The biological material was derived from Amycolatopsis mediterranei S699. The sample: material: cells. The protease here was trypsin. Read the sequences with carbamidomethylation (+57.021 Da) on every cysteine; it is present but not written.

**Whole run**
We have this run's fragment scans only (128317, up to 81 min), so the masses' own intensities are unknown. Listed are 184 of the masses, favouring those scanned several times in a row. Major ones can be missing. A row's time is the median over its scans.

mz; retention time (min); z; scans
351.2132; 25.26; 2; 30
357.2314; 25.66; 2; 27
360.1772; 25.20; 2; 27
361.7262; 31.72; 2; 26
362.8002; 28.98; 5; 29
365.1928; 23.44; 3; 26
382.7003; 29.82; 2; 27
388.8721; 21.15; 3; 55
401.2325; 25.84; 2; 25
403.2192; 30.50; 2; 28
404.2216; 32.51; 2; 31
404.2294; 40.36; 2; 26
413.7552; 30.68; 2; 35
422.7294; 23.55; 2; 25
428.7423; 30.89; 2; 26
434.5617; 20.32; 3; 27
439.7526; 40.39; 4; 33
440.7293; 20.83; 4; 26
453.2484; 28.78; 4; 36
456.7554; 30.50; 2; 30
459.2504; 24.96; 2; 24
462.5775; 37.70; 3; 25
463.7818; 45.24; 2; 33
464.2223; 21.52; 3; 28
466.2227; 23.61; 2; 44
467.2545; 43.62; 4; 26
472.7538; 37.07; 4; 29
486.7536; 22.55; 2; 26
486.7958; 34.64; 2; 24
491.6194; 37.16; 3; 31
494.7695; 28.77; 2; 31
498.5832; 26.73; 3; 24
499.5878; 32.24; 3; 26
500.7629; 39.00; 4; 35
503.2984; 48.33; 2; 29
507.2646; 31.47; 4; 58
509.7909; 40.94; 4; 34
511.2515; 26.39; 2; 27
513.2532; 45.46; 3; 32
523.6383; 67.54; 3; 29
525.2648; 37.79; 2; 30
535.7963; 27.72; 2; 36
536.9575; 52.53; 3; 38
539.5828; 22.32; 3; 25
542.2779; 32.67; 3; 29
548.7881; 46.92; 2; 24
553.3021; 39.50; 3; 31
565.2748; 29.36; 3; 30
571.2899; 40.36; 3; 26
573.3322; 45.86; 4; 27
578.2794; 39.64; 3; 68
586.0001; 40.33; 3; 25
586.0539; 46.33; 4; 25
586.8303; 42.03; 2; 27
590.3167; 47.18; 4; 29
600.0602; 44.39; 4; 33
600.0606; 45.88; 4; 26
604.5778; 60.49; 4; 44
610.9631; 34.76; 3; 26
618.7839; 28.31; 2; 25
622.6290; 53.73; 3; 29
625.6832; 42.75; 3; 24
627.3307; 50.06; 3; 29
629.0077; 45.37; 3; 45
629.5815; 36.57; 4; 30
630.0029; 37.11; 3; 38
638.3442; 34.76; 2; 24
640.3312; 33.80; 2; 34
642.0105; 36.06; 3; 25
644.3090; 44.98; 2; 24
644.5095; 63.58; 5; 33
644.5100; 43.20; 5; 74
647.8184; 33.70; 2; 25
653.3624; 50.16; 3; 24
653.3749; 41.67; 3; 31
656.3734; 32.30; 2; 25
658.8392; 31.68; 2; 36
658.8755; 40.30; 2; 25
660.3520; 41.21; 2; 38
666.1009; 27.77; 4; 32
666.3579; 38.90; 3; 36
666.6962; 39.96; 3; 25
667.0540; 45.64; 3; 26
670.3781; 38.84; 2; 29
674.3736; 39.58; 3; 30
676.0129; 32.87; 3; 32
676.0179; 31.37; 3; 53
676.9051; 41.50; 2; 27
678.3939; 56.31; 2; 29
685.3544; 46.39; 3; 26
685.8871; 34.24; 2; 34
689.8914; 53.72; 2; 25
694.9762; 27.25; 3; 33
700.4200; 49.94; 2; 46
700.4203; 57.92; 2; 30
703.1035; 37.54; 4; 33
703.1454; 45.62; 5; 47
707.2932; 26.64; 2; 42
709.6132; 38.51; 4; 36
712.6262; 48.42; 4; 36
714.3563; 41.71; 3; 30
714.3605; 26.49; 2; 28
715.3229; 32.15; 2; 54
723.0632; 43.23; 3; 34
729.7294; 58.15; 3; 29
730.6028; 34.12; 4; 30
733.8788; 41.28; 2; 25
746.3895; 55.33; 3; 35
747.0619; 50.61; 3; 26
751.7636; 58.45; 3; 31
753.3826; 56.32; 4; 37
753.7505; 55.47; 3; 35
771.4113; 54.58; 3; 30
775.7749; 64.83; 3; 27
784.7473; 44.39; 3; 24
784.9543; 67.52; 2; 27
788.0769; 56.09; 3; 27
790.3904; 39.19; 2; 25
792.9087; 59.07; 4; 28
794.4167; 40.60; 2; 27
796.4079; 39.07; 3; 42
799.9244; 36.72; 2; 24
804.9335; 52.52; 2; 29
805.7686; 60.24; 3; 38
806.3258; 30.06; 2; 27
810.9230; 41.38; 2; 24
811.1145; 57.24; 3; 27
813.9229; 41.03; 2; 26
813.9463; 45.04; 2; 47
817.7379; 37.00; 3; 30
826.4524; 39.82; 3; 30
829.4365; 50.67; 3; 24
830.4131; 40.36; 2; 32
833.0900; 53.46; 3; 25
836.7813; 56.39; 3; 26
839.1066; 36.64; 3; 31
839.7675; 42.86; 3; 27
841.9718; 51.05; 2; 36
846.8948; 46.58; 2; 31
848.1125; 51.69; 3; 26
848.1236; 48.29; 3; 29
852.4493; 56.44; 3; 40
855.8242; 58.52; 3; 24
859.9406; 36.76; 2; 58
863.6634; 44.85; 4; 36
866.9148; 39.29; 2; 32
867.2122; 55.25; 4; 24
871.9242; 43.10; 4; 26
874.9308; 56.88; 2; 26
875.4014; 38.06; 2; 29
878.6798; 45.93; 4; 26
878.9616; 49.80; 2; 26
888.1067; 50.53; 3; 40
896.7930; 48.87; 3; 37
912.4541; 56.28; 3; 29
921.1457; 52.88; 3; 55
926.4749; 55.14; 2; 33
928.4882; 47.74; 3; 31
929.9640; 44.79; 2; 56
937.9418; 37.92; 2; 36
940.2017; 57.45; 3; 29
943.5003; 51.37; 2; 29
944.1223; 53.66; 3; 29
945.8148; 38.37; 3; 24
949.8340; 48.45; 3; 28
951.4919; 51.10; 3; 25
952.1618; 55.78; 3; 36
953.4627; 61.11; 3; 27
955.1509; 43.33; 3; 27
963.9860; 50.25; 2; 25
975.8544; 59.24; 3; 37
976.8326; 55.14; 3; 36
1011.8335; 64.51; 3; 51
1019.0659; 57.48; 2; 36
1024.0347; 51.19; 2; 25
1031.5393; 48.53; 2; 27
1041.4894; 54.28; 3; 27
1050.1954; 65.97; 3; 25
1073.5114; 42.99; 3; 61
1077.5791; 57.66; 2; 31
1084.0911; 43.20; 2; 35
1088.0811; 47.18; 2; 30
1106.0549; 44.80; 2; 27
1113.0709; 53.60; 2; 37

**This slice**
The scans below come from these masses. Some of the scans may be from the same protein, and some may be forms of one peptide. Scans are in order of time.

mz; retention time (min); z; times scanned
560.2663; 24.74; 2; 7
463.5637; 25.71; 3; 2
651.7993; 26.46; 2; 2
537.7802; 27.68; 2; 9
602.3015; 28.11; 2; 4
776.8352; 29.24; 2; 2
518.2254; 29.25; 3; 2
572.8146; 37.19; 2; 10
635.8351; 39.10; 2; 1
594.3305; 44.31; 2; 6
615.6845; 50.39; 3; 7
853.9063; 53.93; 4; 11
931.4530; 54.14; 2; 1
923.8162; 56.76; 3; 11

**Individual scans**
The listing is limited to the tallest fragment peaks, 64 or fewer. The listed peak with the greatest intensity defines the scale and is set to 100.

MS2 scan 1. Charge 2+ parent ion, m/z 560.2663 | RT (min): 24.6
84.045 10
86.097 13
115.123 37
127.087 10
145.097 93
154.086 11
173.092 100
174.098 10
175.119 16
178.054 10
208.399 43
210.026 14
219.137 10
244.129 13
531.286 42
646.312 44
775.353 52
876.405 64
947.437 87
Likeliest peptide: TAATEDGGLER
Reliability: 99%
Could also be: none
Ion assignments: 175.119 y1; 531.286 y5; 646.312 y6; 775.353 y7; 876.405 y8; 947.437 y9; 173.092 b2; 244.129 b3; 145.097 a2; 84.045 Imm-E-H2O; 86.097 Imm-L/I

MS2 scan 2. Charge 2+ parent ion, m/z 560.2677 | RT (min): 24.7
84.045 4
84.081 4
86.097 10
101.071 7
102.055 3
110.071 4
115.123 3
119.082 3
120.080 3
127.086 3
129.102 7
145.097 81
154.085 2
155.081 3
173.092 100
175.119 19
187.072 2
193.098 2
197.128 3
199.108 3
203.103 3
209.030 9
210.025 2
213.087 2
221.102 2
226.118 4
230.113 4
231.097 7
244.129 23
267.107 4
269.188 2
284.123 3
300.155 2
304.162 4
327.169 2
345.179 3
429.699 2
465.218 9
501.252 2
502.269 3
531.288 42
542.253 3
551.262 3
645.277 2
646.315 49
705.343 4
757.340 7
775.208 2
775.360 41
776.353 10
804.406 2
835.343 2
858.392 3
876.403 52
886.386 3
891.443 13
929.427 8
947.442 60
Same precursor as scan 1 and at about the same time. Recurring here: that scan's b2, b3, y1, y5, y6, y7, y8 and y9.
Likeliest peptide: TAATEDGGLER
Reliability: 99%
Could also be: none
Ion assignments: 175.119 y1; 304.162 y2; 531.288 y5; 646.315 y6; 775.360 y7; 876.403 y8; 947.442 y9; 173.092 b2; 244.129 b3; 345.179 b4; 757.340 y7-H2O; 858.392 y8-H2O; 429.699 y8-H2O++; 929.427 y9-H2O; 465.218 y9-H2O++; 155.081 b2-H2O; 226.118 b3-H2O; 327.169 b4-H2O; 145.097 a2; 551.262 parent-H2O++; 203.103 TE-CO internal; 213.087 TE-H2O internal; 231.097 TE internal; 300.155 GLE internal; 84.045 Imm-E-H2O; 86.097 Imm-L/I; 102.055 Imm-E

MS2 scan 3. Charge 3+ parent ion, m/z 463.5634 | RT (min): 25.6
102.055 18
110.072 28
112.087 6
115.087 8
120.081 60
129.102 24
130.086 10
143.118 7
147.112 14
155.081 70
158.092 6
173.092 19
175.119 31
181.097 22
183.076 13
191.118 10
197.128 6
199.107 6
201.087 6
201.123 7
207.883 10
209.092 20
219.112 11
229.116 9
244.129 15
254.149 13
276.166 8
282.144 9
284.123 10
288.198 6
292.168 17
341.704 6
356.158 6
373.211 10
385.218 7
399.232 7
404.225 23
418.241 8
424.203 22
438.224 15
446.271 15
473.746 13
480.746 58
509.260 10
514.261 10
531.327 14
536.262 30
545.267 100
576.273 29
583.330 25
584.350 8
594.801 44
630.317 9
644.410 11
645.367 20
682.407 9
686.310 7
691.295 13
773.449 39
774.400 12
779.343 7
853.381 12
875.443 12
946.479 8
Likeliest peptide: EAVELRDGDQTR
Reliability: 99%
Could also be: none
Ion assignments: 175.119 y1; 276.166 y2; 404.225 y3; 576.273 y5; 691.295 y6; 424.203 y7++; 480.746 y8++; 545.267 y9++; 594.801 y10++; 630.317 y11++; 201.087 b2; 158.092 y1-NH3; 536.262 y9-H2O++; 183.076 b2-H2O; 282.144 b3-H2O; 102.055 a1; 173.092 a2; 385.218 LRD internal; 399.232 ELR internal; 514.261 ELRD internal; 112.087 Imm-R-NH3

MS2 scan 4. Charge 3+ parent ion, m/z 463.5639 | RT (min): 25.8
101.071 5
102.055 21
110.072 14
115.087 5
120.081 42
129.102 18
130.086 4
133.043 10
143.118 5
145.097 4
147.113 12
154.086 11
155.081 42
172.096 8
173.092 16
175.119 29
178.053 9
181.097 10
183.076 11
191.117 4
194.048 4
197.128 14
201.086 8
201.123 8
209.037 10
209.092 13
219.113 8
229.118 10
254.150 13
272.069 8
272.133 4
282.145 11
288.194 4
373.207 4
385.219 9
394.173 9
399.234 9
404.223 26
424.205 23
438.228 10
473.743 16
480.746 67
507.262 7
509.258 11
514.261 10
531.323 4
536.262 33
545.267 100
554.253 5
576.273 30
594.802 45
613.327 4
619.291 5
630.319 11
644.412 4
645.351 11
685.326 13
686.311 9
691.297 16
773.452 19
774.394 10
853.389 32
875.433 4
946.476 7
The same precursor as scan 3 and at about the same time. The peaks in common include that scan's y3, y5, y6, y7++, y8++, y9++, y10++ and y11++.
Likeliest peptide: EAVELRDGDQTR
Reliability: 99%
Could also be: none
Ion assignments: 175.119 y1; 404.223 y3; 576.273 y5; 691.297 y6; 424.205 y7++; 480.746 y8++; 545.267 y9++; 594.802 y10++; 630.319 y11++; 201.086 b2; 536.262 y9-H2O++; 183.076 b2-H2O; 282.145 b3-H2O; 102.055 a1; 173.092 a2; 201.123 VE-CO internal; 229.118 VE internal; 272.133 RD internal; 385.219 LRD internal; 399.234 ELR internal; 514.261 ELRD internal; 101.071 Imm-Q
Another precursor seems to contribute: EPFAATEGSKPEK/3 at m/z 464.23, with 147.113 y1; 373.207 y3; 645.351 y6; 774.394 y7; 946.476 y9

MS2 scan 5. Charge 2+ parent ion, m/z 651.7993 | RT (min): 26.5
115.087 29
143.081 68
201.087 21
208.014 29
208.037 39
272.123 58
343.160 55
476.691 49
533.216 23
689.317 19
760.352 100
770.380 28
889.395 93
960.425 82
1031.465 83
Likeliest peptide: AAEAAEARPGTSGD
Reliability: 99%
Could also be: none
Ion assignments: 533.216 y6; 689.317 y7; 760.352 y8; 889.395 y9; 960.425 y10; 1031.465 y11; 143.081 b2; 272.123 b3; 343.160 b4; 770.380 b8; 115.087 a2; 201.087 AE internal

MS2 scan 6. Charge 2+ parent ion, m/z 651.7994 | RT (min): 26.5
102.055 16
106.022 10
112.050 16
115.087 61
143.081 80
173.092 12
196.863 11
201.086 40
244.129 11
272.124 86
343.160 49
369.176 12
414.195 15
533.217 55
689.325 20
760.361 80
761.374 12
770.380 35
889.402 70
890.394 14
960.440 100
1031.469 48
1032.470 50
Same precursor as scan 5 and at about the same time. Recurring here: scan 5's b4, b8, y6, y7, y8, y9, y10 and y11.
Likeliest peptide: AAEAAEARPGTSGD
Reliability: 99%
Could also be: none
Ion assignments: 533.217 y6; 689.325 y7; 760.361 y8; 889.402 y9; 960.440 y10; 1031.469 y11; 143.081 b2; 272.124 b3; 343.160 b4; 414.195 b5; 770.380 b8; 115.087 a2; 244.129 a3; 173.092 AE-CO internal; 201.086 AE internal; 102.055 Imm-E; 1032.470 y11 M+1

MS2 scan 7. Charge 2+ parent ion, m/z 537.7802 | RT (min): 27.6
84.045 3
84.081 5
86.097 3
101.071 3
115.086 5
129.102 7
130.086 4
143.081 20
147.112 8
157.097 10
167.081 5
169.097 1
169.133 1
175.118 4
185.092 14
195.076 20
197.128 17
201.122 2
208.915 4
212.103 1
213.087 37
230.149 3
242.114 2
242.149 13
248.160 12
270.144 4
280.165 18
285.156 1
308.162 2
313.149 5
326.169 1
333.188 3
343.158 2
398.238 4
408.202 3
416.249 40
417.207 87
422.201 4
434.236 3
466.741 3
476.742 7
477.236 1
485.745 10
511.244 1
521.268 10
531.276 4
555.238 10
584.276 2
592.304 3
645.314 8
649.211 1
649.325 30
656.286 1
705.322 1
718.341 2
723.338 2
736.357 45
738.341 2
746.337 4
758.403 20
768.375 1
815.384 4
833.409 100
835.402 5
Likeliest peptide: AAVPSGASTGTR
Reliability: 99%
Could also be: none
Ion assignments: 175.118 y1; 333.188 y3; 434.236 y4; 521.268 y5; 592.304 y6; 649.325 y7; 736.357 y8; 833.409 y9; 417.207 y9++; 466.741 y10++; 143.081 b2; 242.149 b3; 718.341 y8-H2O; 408.202 y9-H2O++; 115.086 a2; 157.097 PS-CO internal; 167.081 PS-H2O internal; 169.133 VP-CO internal; 185.092 PS internal; 197.128 VP internal; 242.114 PSG internal; 313.149 PSGA internal

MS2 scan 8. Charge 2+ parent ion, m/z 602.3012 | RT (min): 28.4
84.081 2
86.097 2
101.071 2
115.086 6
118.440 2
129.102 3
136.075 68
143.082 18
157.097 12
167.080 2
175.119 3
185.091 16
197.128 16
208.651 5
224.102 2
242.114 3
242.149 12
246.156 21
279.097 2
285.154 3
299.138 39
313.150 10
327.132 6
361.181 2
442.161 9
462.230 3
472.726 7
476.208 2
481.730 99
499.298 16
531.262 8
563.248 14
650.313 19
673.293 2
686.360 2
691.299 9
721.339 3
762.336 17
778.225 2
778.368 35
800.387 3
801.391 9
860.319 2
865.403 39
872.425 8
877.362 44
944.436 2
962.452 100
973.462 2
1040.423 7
Against scan 7, this peptide measures about 129.04 Da heavier. Recurring here: scan 7's b2 and b3. Shifted by that mass: that scan's y3 to 462.230 (y4 here), y5 to 650.313 (y6 here), y6 to 721.339 (y7 here), y7 to 778.368 (y8 here), y8 to 865.403 (y9 here).
Likeliest peptide: AAVPSGASTGTRE
Reliability: 99%
Could also be: none
Ion assignments: 462.230 y4; 650.313 y6; 721.339 y7; 361.181 y7++; 778.368 y8; 865.403 y9; 962.452 y10; 481.730 y10++; 531.262 y11++; 143.082 b2; 242.149 b3; 944.436 y10-H2O; 472.726 y10-H2O++; 115.086 a2; 157.097 PS-CO internal; 167.080 PS-H2O internal; 185.091 PS internal; 197.128 VP internal; 224.102 PSG-H2O internal; 242.114 PSG internal; 313.150 PSGA internal

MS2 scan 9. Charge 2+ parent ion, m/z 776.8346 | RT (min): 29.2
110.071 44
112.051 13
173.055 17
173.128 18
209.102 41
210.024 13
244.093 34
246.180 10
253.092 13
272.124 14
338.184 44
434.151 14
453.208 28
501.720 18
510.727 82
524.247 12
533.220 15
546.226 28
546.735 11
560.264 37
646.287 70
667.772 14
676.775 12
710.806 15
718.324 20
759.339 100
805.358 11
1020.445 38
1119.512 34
Likeliest peptide: SLHDAGHSTNVGDEGG
Reliability: 99%
Could also be: none
Ion assignments: 434.151 y5; 533.220 y6; 676.775 y14++; 338.184 b3; 453.208 b4; 524.247 b5; 718.324 b7; 805.358 b8; 1020.445 b10; 510.727 b10++; 1119.512 b11; 560.264 b11++; 646.287 b13++; 710.806 b14++; 244.093 y3-H2O; 667.772 y14-H2O++; 501.720 b10-H2O++; 173.128 a2; 173.055 GD internal; 253.092 HD internal; 272.124 VGD internal; 110.071 Imm-H

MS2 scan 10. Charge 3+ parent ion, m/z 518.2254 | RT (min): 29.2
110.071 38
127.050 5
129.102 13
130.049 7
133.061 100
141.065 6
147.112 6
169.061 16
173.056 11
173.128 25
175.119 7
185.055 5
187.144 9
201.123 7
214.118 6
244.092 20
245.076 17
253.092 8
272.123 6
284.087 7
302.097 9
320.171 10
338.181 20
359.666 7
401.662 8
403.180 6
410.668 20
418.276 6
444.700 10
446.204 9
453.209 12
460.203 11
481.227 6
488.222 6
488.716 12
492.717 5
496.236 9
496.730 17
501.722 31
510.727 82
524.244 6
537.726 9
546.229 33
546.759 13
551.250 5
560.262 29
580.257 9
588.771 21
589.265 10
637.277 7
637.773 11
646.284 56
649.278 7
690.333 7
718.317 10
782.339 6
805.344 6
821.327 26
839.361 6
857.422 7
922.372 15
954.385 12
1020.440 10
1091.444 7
The same neutral mass as scan 9, at another charge and at about the same time. Recurring here: scan 9's b3, b4, b5, b7, b10, b10++, b11++ and b13++.
Likeliest peptide: SLHDAGHSTNVGDEGG
Reliability: 99%
Could also be: none
Ion assignments: 133.061 y2; 201.123 b2; 338.181 b3; 453.209 b4; 524.244 b5; 718.317 b7; 359.666 b7++; 403.180 b8++; 1020.440 b10; 510.727 b10++; 560.262 b11++; 588.771 b12++; 646.284 b13++; 244.092 y3-H2O; 954.385 y10-H2O; 320.171 b3-H2O; 444.700 b9-H2O++; 501.722 b10-H2O++; 551.250 b11-H2O++; 580.257 b12-NH3++; 637.277 b13-H2O++; 637.773 b13-NH3++; 173.128 a2; 690.333 a7; 173.056 GD internal; 214.118 NV internal; 245.076 DE internal; 253.092 HD internal; 272.123 VGD internal; 284.087 GDE-H2O internal; 302.097 GDE internal; 110.071 Imm-H

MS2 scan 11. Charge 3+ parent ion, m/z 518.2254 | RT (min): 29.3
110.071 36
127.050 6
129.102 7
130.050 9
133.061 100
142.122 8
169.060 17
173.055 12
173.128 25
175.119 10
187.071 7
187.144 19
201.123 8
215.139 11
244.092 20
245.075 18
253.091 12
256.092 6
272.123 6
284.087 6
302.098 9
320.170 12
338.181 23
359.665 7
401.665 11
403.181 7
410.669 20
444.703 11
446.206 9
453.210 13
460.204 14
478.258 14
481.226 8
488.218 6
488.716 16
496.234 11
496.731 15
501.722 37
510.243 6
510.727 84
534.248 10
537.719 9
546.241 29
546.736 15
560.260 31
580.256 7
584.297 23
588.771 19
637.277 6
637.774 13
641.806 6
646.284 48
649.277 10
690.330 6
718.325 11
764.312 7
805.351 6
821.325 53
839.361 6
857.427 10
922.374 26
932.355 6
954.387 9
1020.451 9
The same precursor as scan 10 and at about the same time. The peaks in common include that scan's b7++, b8++, b10, b10++, b11++, b12++, b13++ and y2.
Likeliest peptide: SLHDAGHSTNVGDEGG
Reliability: 99%
Could also be: none
Ion assignments: 133.061 y2; 201.123 b2; 338.181 b3; 453.210 b4; 718.325 b7; 359.665 b7++; 805.351 b8; 403.181 b8++; 1020.451 b10; 510.727 b10++; 560.260 b11++; 588.771 b12++; 646.284 b13++; 244.092 y3-H2O; 954.387 y10-H2O; 320.170 b3-H2O; 444.703 b9-H2O++; 501.722 b10-H2O++; 580.256 b12-NH3++; 637.277 b13-H2O++; 637.774 b13-NH3++; 173.128 a2; 690.330 a7; 173.055 GD internal; 187.071 DA internal; 245.075 DE internal; 253.091 HD internal; 272.123 VGD internal; 284.087 GDE-H2O internal; 302.098 GDE internal; 110.071 Imm-H

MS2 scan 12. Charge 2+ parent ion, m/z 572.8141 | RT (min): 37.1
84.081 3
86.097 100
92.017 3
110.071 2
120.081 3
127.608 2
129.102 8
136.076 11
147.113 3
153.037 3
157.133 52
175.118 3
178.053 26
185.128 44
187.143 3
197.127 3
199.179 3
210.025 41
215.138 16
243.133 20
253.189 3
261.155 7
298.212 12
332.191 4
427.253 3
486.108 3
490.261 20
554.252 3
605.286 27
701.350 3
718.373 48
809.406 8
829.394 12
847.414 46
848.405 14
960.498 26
Likeliest peptide: ALIELDGTANK
Reliability: 99%
Could also be: none
Ion assignments: 147.113 y1; 261.155 y2; 332.191 y3; 490.261 y5; 605.286 y6; 718.373 y7; 847.414 y8; 960.498 y9; 185.128 b2; 298.212 b3; 427.253 b4; 129.102 y1-H2O; 701.350 y7-NH3; 157.133 a2; 215.138 IE-CO internal; 243.133 IE internal; 84.081 Imm-K-NH3; 86.097 Imm-L/I

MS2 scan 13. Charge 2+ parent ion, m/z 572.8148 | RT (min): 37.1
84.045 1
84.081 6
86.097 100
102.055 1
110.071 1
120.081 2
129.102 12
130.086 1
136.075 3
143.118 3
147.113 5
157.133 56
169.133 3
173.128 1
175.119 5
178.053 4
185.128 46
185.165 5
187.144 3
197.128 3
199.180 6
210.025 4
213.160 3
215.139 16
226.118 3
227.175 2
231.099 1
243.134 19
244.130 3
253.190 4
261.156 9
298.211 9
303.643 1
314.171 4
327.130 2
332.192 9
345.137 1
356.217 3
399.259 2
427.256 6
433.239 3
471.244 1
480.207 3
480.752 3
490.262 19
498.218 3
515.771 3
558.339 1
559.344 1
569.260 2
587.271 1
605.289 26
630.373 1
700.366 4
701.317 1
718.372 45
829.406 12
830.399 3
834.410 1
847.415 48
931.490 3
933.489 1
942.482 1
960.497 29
Same precursor as scan 12 and at about the same time. The peaks in common include scan 12's y1, y2, y3, y5, y6, y7, y8 and y9.
Likeliest peptide: ALIELDGTANK
Reliability: 99%
Could also be: none
Ion assignments: 147.113 y1; 261.156 y2; 332.192 y3; 433.239 y4; 490.262 y5; 605.289 y6; 718.372 y7; 847.415 y8; 960.497 y9; 480.752 y9++; 185.128 b2; 298.211 b3; 427.256 b4; 129.102 y1-H2O; 130.086 y1-NH3; 244.130 y2-NH3; 700.366 y7-H2O; 829.406 y8-H2O; 942.482 y9-H2O; 157.133 a2; 399.259 a4; 199.180 LI-CO internal; 215.139 IE-CO internal; 227.175 LI internal; 243.134 IE internal; 345.137 DGTA internal; 356.217 LIE internal; 471.244 IELD internal; 84.045 Imm-E-H2O; 84.081 Imm-K-NH3; 86.097 Imm-L/I; 102.055 Imm-E

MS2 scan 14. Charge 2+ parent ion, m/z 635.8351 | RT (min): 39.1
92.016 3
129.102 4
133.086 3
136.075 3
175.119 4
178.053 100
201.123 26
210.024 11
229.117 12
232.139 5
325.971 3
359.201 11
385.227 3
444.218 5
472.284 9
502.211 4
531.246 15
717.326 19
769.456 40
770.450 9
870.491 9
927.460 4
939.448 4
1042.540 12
Likeliest peptide: DLGDTPTVLPSR
Reliability: 99%
Could also be: none
Ion assignments: 175.119 y1; 359.201 y3; 472.284 y4; 769.456 y7; 385.227 y7++; 870.491 y8; 1042.540 y10; 229.117 b2; 502.211 b5; 201.123 a2

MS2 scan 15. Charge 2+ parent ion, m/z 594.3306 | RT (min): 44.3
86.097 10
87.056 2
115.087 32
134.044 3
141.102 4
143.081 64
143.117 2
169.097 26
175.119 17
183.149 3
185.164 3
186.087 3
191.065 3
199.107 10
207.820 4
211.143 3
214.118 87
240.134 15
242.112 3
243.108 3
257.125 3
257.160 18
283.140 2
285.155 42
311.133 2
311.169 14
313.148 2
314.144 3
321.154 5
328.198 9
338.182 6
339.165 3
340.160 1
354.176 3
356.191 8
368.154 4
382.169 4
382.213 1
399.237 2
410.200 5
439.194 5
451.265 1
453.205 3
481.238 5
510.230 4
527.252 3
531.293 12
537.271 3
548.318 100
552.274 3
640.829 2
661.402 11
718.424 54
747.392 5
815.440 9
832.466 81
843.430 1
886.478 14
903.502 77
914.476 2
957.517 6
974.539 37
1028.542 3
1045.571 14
Likeliest peptide: AAAAANGLPLYR
Reliability: 99%
Could also be: none
Ion assignments: 175.119 y1; 338.182 y2; 451.265 y3; 548.318 y4; 661.402 y5; 718.424 y6; 832.466 y7; 903.502 y8; 974.539 y9; 1045.571 y10; 143.081 b2; 214.118 b3; 285.155 b4; 356.191 b5; 527.252 b7; 321.154 y2-NH3; 531.293 y4-NH3; 815.440 y7-NH3; 886.478 y8-NH3; 957.517 y9-NH3; 1028.542 y10-NH3; 453.205 b6-NH3; 510.230 b7-NH3; 115.087 a2; 257.160 a4; 328.198 a5; 183.149 LP-CO internal; 186.087 AN internal; 211.143 LP internal; 243.108 ANG internal; 257.125 AAN internal; 314.144 AANG internal; 86.097 Imm-L/I; 87.056 Imm-N

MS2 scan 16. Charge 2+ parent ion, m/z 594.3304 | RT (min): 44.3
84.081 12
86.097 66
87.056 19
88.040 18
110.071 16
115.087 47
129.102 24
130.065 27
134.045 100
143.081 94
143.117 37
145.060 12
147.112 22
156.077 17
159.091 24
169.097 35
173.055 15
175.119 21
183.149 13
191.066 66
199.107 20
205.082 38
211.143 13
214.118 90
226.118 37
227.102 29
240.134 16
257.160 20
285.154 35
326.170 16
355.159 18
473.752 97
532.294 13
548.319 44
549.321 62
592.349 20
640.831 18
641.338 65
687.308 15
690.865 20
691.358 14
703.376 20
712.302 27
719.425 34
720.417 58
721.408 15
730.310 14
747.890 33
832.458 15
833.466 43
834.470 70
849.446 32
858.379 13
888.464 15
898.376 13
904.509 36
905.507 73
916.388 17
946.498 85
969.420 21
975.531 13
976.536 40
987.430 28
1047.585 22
Same precursor as scan 15 and at about the same time. Shared peaks include scan 15's b2, b3, b4, y1, y4 and y7.
Likeliest peptide: AAAAANGLPLYR
Reliability: 99%
Could also be: none
Ion assignments: 175.119 y1; 548.319 y4; 832.458 y7; 143.081 b2; 214.118 b3; 285.154 b4; 115.087 a2; 257.160 a4; 86.097 Imm-L/I; 87.056 Imm-N

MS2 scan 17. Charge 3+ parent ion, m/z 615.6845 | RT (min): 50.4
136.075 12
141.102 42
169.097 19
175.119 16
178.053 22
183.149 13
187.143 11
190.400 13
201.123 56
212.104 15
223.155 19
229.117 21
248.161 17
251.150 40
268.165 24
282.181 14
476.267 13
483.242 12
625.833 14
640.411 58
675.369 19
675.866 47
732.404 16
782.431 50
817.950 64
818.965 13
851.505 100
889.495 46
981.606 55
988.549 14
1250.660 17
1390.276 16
Likeliest peptide: LPATLVFDHPNPLALAR
Reliability: 99%
Could also be: none
Ion assignments: 175.119 y1; 640.411 y6; 851.505 y8; 1250.660 y11; 625.833 y11++; 675.369 y12++; 782.431 y14++; 817.950 y15++; 282.181 b3; 183.149 a2; 141.102 PA-CO internal; 169.097 PA internal; 212.104 PN internal

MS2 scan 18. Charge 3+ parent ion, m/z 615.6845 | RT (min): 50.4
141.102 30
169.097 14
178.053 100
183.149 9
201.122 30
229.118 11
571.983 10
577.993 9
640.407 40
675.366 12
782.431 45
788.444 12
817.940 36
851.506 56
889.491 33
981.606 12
The same precursor as scan 17 and at about the same time. Recurring here: scan 17's y6, y8, y12++, y14++ and y15++.
Likeliest peptide: LPATLVFDHPNPLALAR
Reliability: 90%
Could also be: none
Ion assignments: 640.407 y6; 851.506 y8; 675.366 y12++; 782.431 y14++; 817.940 y15++; 183.149 a2; 141.102 PA-CO internal; 169.097 PA internal

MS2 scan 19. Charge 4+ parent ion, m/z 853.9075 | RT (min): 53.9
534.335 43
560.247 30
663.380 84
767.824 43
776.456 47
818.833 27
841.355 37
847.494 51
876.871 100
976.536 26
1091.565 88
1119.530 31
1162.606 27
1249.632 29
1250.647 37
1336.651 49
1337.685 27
Likeliest peptide: SLHDAGHSTNVGDEGGFAPNLSSADEALEFVLR
Reliability: 90%
Could also be: none
Ion assignments: 534.335 y4; 663.380 y5; 776.456 y6; 847.494 y7; 976.536 y8; 1091.565 y9; 1162.606 y10; 1249.632 y11; 1336.651 y12; 560.247 b11++; 767.824 b16++; 841.355 b17++; 876.871 b18++

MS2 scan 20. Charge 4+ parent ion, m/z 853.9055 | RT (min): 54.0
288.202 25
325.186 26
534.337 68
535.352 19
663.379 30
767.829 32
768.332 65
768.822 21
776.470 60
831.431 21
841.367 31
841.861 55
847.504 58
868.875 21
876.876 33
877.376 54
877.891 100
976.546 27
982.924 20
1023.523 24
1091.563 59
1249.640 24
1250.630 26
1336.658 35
The same precursor as scan 19 and at about the same time. The peaks in common include that scan's y4, y5, y6, y7, y8, y9, y11 and y12.
Likeliest peptide: SLHDAGHSTNVGDEGGFAPNLSSADEALEFVLR
Reliability: 90%
Could also be: none
Ion assignments: 288.202 y2; 534.337 y4; 663.379 y5; 776.470 y6; 847.504 y7; 976.546 y8; 1091.563 y9; 1249.640 y11; 1336.658 y12; 767.829 b16++; 841.367 b17++; 876.876 b18++; 325.186 PNL internal; 841.861 b17++ M+1; 877.376 b18++ M+1

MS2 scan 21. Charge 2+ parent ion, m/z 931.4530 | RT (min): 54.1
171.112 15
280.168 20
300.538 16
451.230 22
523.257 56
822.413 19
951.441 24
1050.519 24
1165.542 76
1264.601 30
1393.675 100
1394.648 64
Likeliest peptide: GNPTVEVDVELADGSFGR
Reliability: 90%
Could also be: none
Ion assignments: 523.257 y5; 822.413 y8; 951.441 y9; 1050.519 y10; 1165.542 y11; 1264.601 y12; 1393.675 y13; 451.230 b5-H2O

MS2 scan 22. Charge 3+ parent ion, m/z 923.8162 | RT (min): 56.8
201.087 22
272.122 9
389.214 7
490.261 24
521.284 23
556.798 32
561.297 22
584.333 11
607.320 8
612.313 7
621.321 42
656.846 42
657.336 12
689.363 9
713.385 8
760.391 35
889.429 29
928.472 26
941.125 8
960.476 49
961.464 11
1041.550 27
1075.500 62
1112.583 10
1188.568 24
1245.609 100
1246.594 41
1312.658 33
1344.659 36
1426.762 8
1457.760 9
Likeliest peptide: KAVDAVNTEIAEAIVGLDAEAQATVDR
Reliability: 99%
Could also be: none
Ion assignments: 389.214 y3; 490.261 y4; 561.297 y5; 689.363 y6; 760.391 y7; 889.429 y8; 960.476 y9; 1075.500 y10; 1188.568 y11; 1245.609 y12; 1344.659 y13; 1457.760 y14; 584.333 b6; 928.472 b9; 1041.550 b10; 521.284 b10++; 1112.583 b11; 556.798 b11++; 621.321 b12++; 1312.658 b13; 656.846 b13++; 713.385 b14++; 612.313 b12-H2O++; 201.087 AE internal; 272.122 AEA internal

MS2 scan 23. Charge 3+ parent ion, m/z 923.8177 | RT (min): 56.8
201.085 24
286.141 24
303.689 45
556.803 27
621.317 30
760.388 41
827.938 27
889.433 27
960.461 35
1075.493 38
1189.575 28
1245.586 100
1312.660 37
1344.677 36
Same precursor as scan 22 and at about the same time. Shared peaks include that scan's b12++, b13, y7, y8, y9, y10, y12 and y13.
Likeliest peptide: KAVDAVNTEIAEAIVGLDAEAQATVDR
Reliability: 90%
Could also be: none
Ion assignments: 760.388 y7; 889.433 y8; 960.461 y9; 1075.493 y10; 1245.586 y12; 1344.677 y13; 556.803 b11++; 621.317 b12++; 1312.660 b13; 201.085 AE internal

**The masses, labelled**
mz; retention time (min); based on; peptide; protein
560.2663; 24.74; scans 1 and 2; TAATEDGGLER; 6-deoxyerythronolide-B synthase (A0A9R0NR65)
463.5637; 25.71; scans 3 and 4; EAVELRDGDQTR; eno
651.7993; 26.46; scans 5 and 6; AAEAAEARPGTSGD; 6-deoxyerythronolide-B synthase (A0A9R0NR65)
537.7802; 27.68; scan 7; AAVPSGASTGTR; eno
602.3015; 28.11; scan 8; AAVPSGASTGTRE; eno
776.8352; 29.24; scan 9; SLHDAGHSTNVGDEGG; eno
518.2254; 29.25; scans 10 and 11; SLHDAGHSTNVGDEGG; eno
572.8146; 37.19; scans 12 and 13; ALIELDGTANK; eno
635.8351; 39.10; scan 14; DLGDTPTVLPSR; Amino acid transporter (A0A9R0NV19)
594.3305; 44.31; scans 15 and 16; AAAAANGLPLYR; eno
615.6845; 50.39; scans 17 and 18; LPATLVFDHPNPLALAR; 6-deoxyerythronolide-B synthase (A0A9R0NR65)
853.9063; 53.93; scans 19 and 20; SLHDAGHSTNVGDEGGFAPNLSSADEALEFVLR; eno
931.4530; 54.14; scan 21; GNPTVEVDVELADGSFGR; eno
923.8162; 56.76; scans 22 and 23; KAVDAVNTEIAEAIVGLDAEAQATVDR; eno

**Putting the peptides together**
- Scans 1, 2, 5, 6, 17 and 18: 3 peptides of 6-deoxyerythronolide-B synthase (RAM_03165, A0A9R0NR65). These scans cover residues 1593-1603, 1668-1684 and 1733-1746 of its 1763 residues.
- Scans 3, 4, 7, 8, 9, 10, 11, 12, 13, 15, 16, 19, 20, 21, 22 and 23: 9 peptides of Enolase (eno, A0A9R0P5Q3). These scans cover residues 17-58, 66-103, 121-132 and 192-224 of its 427 residues.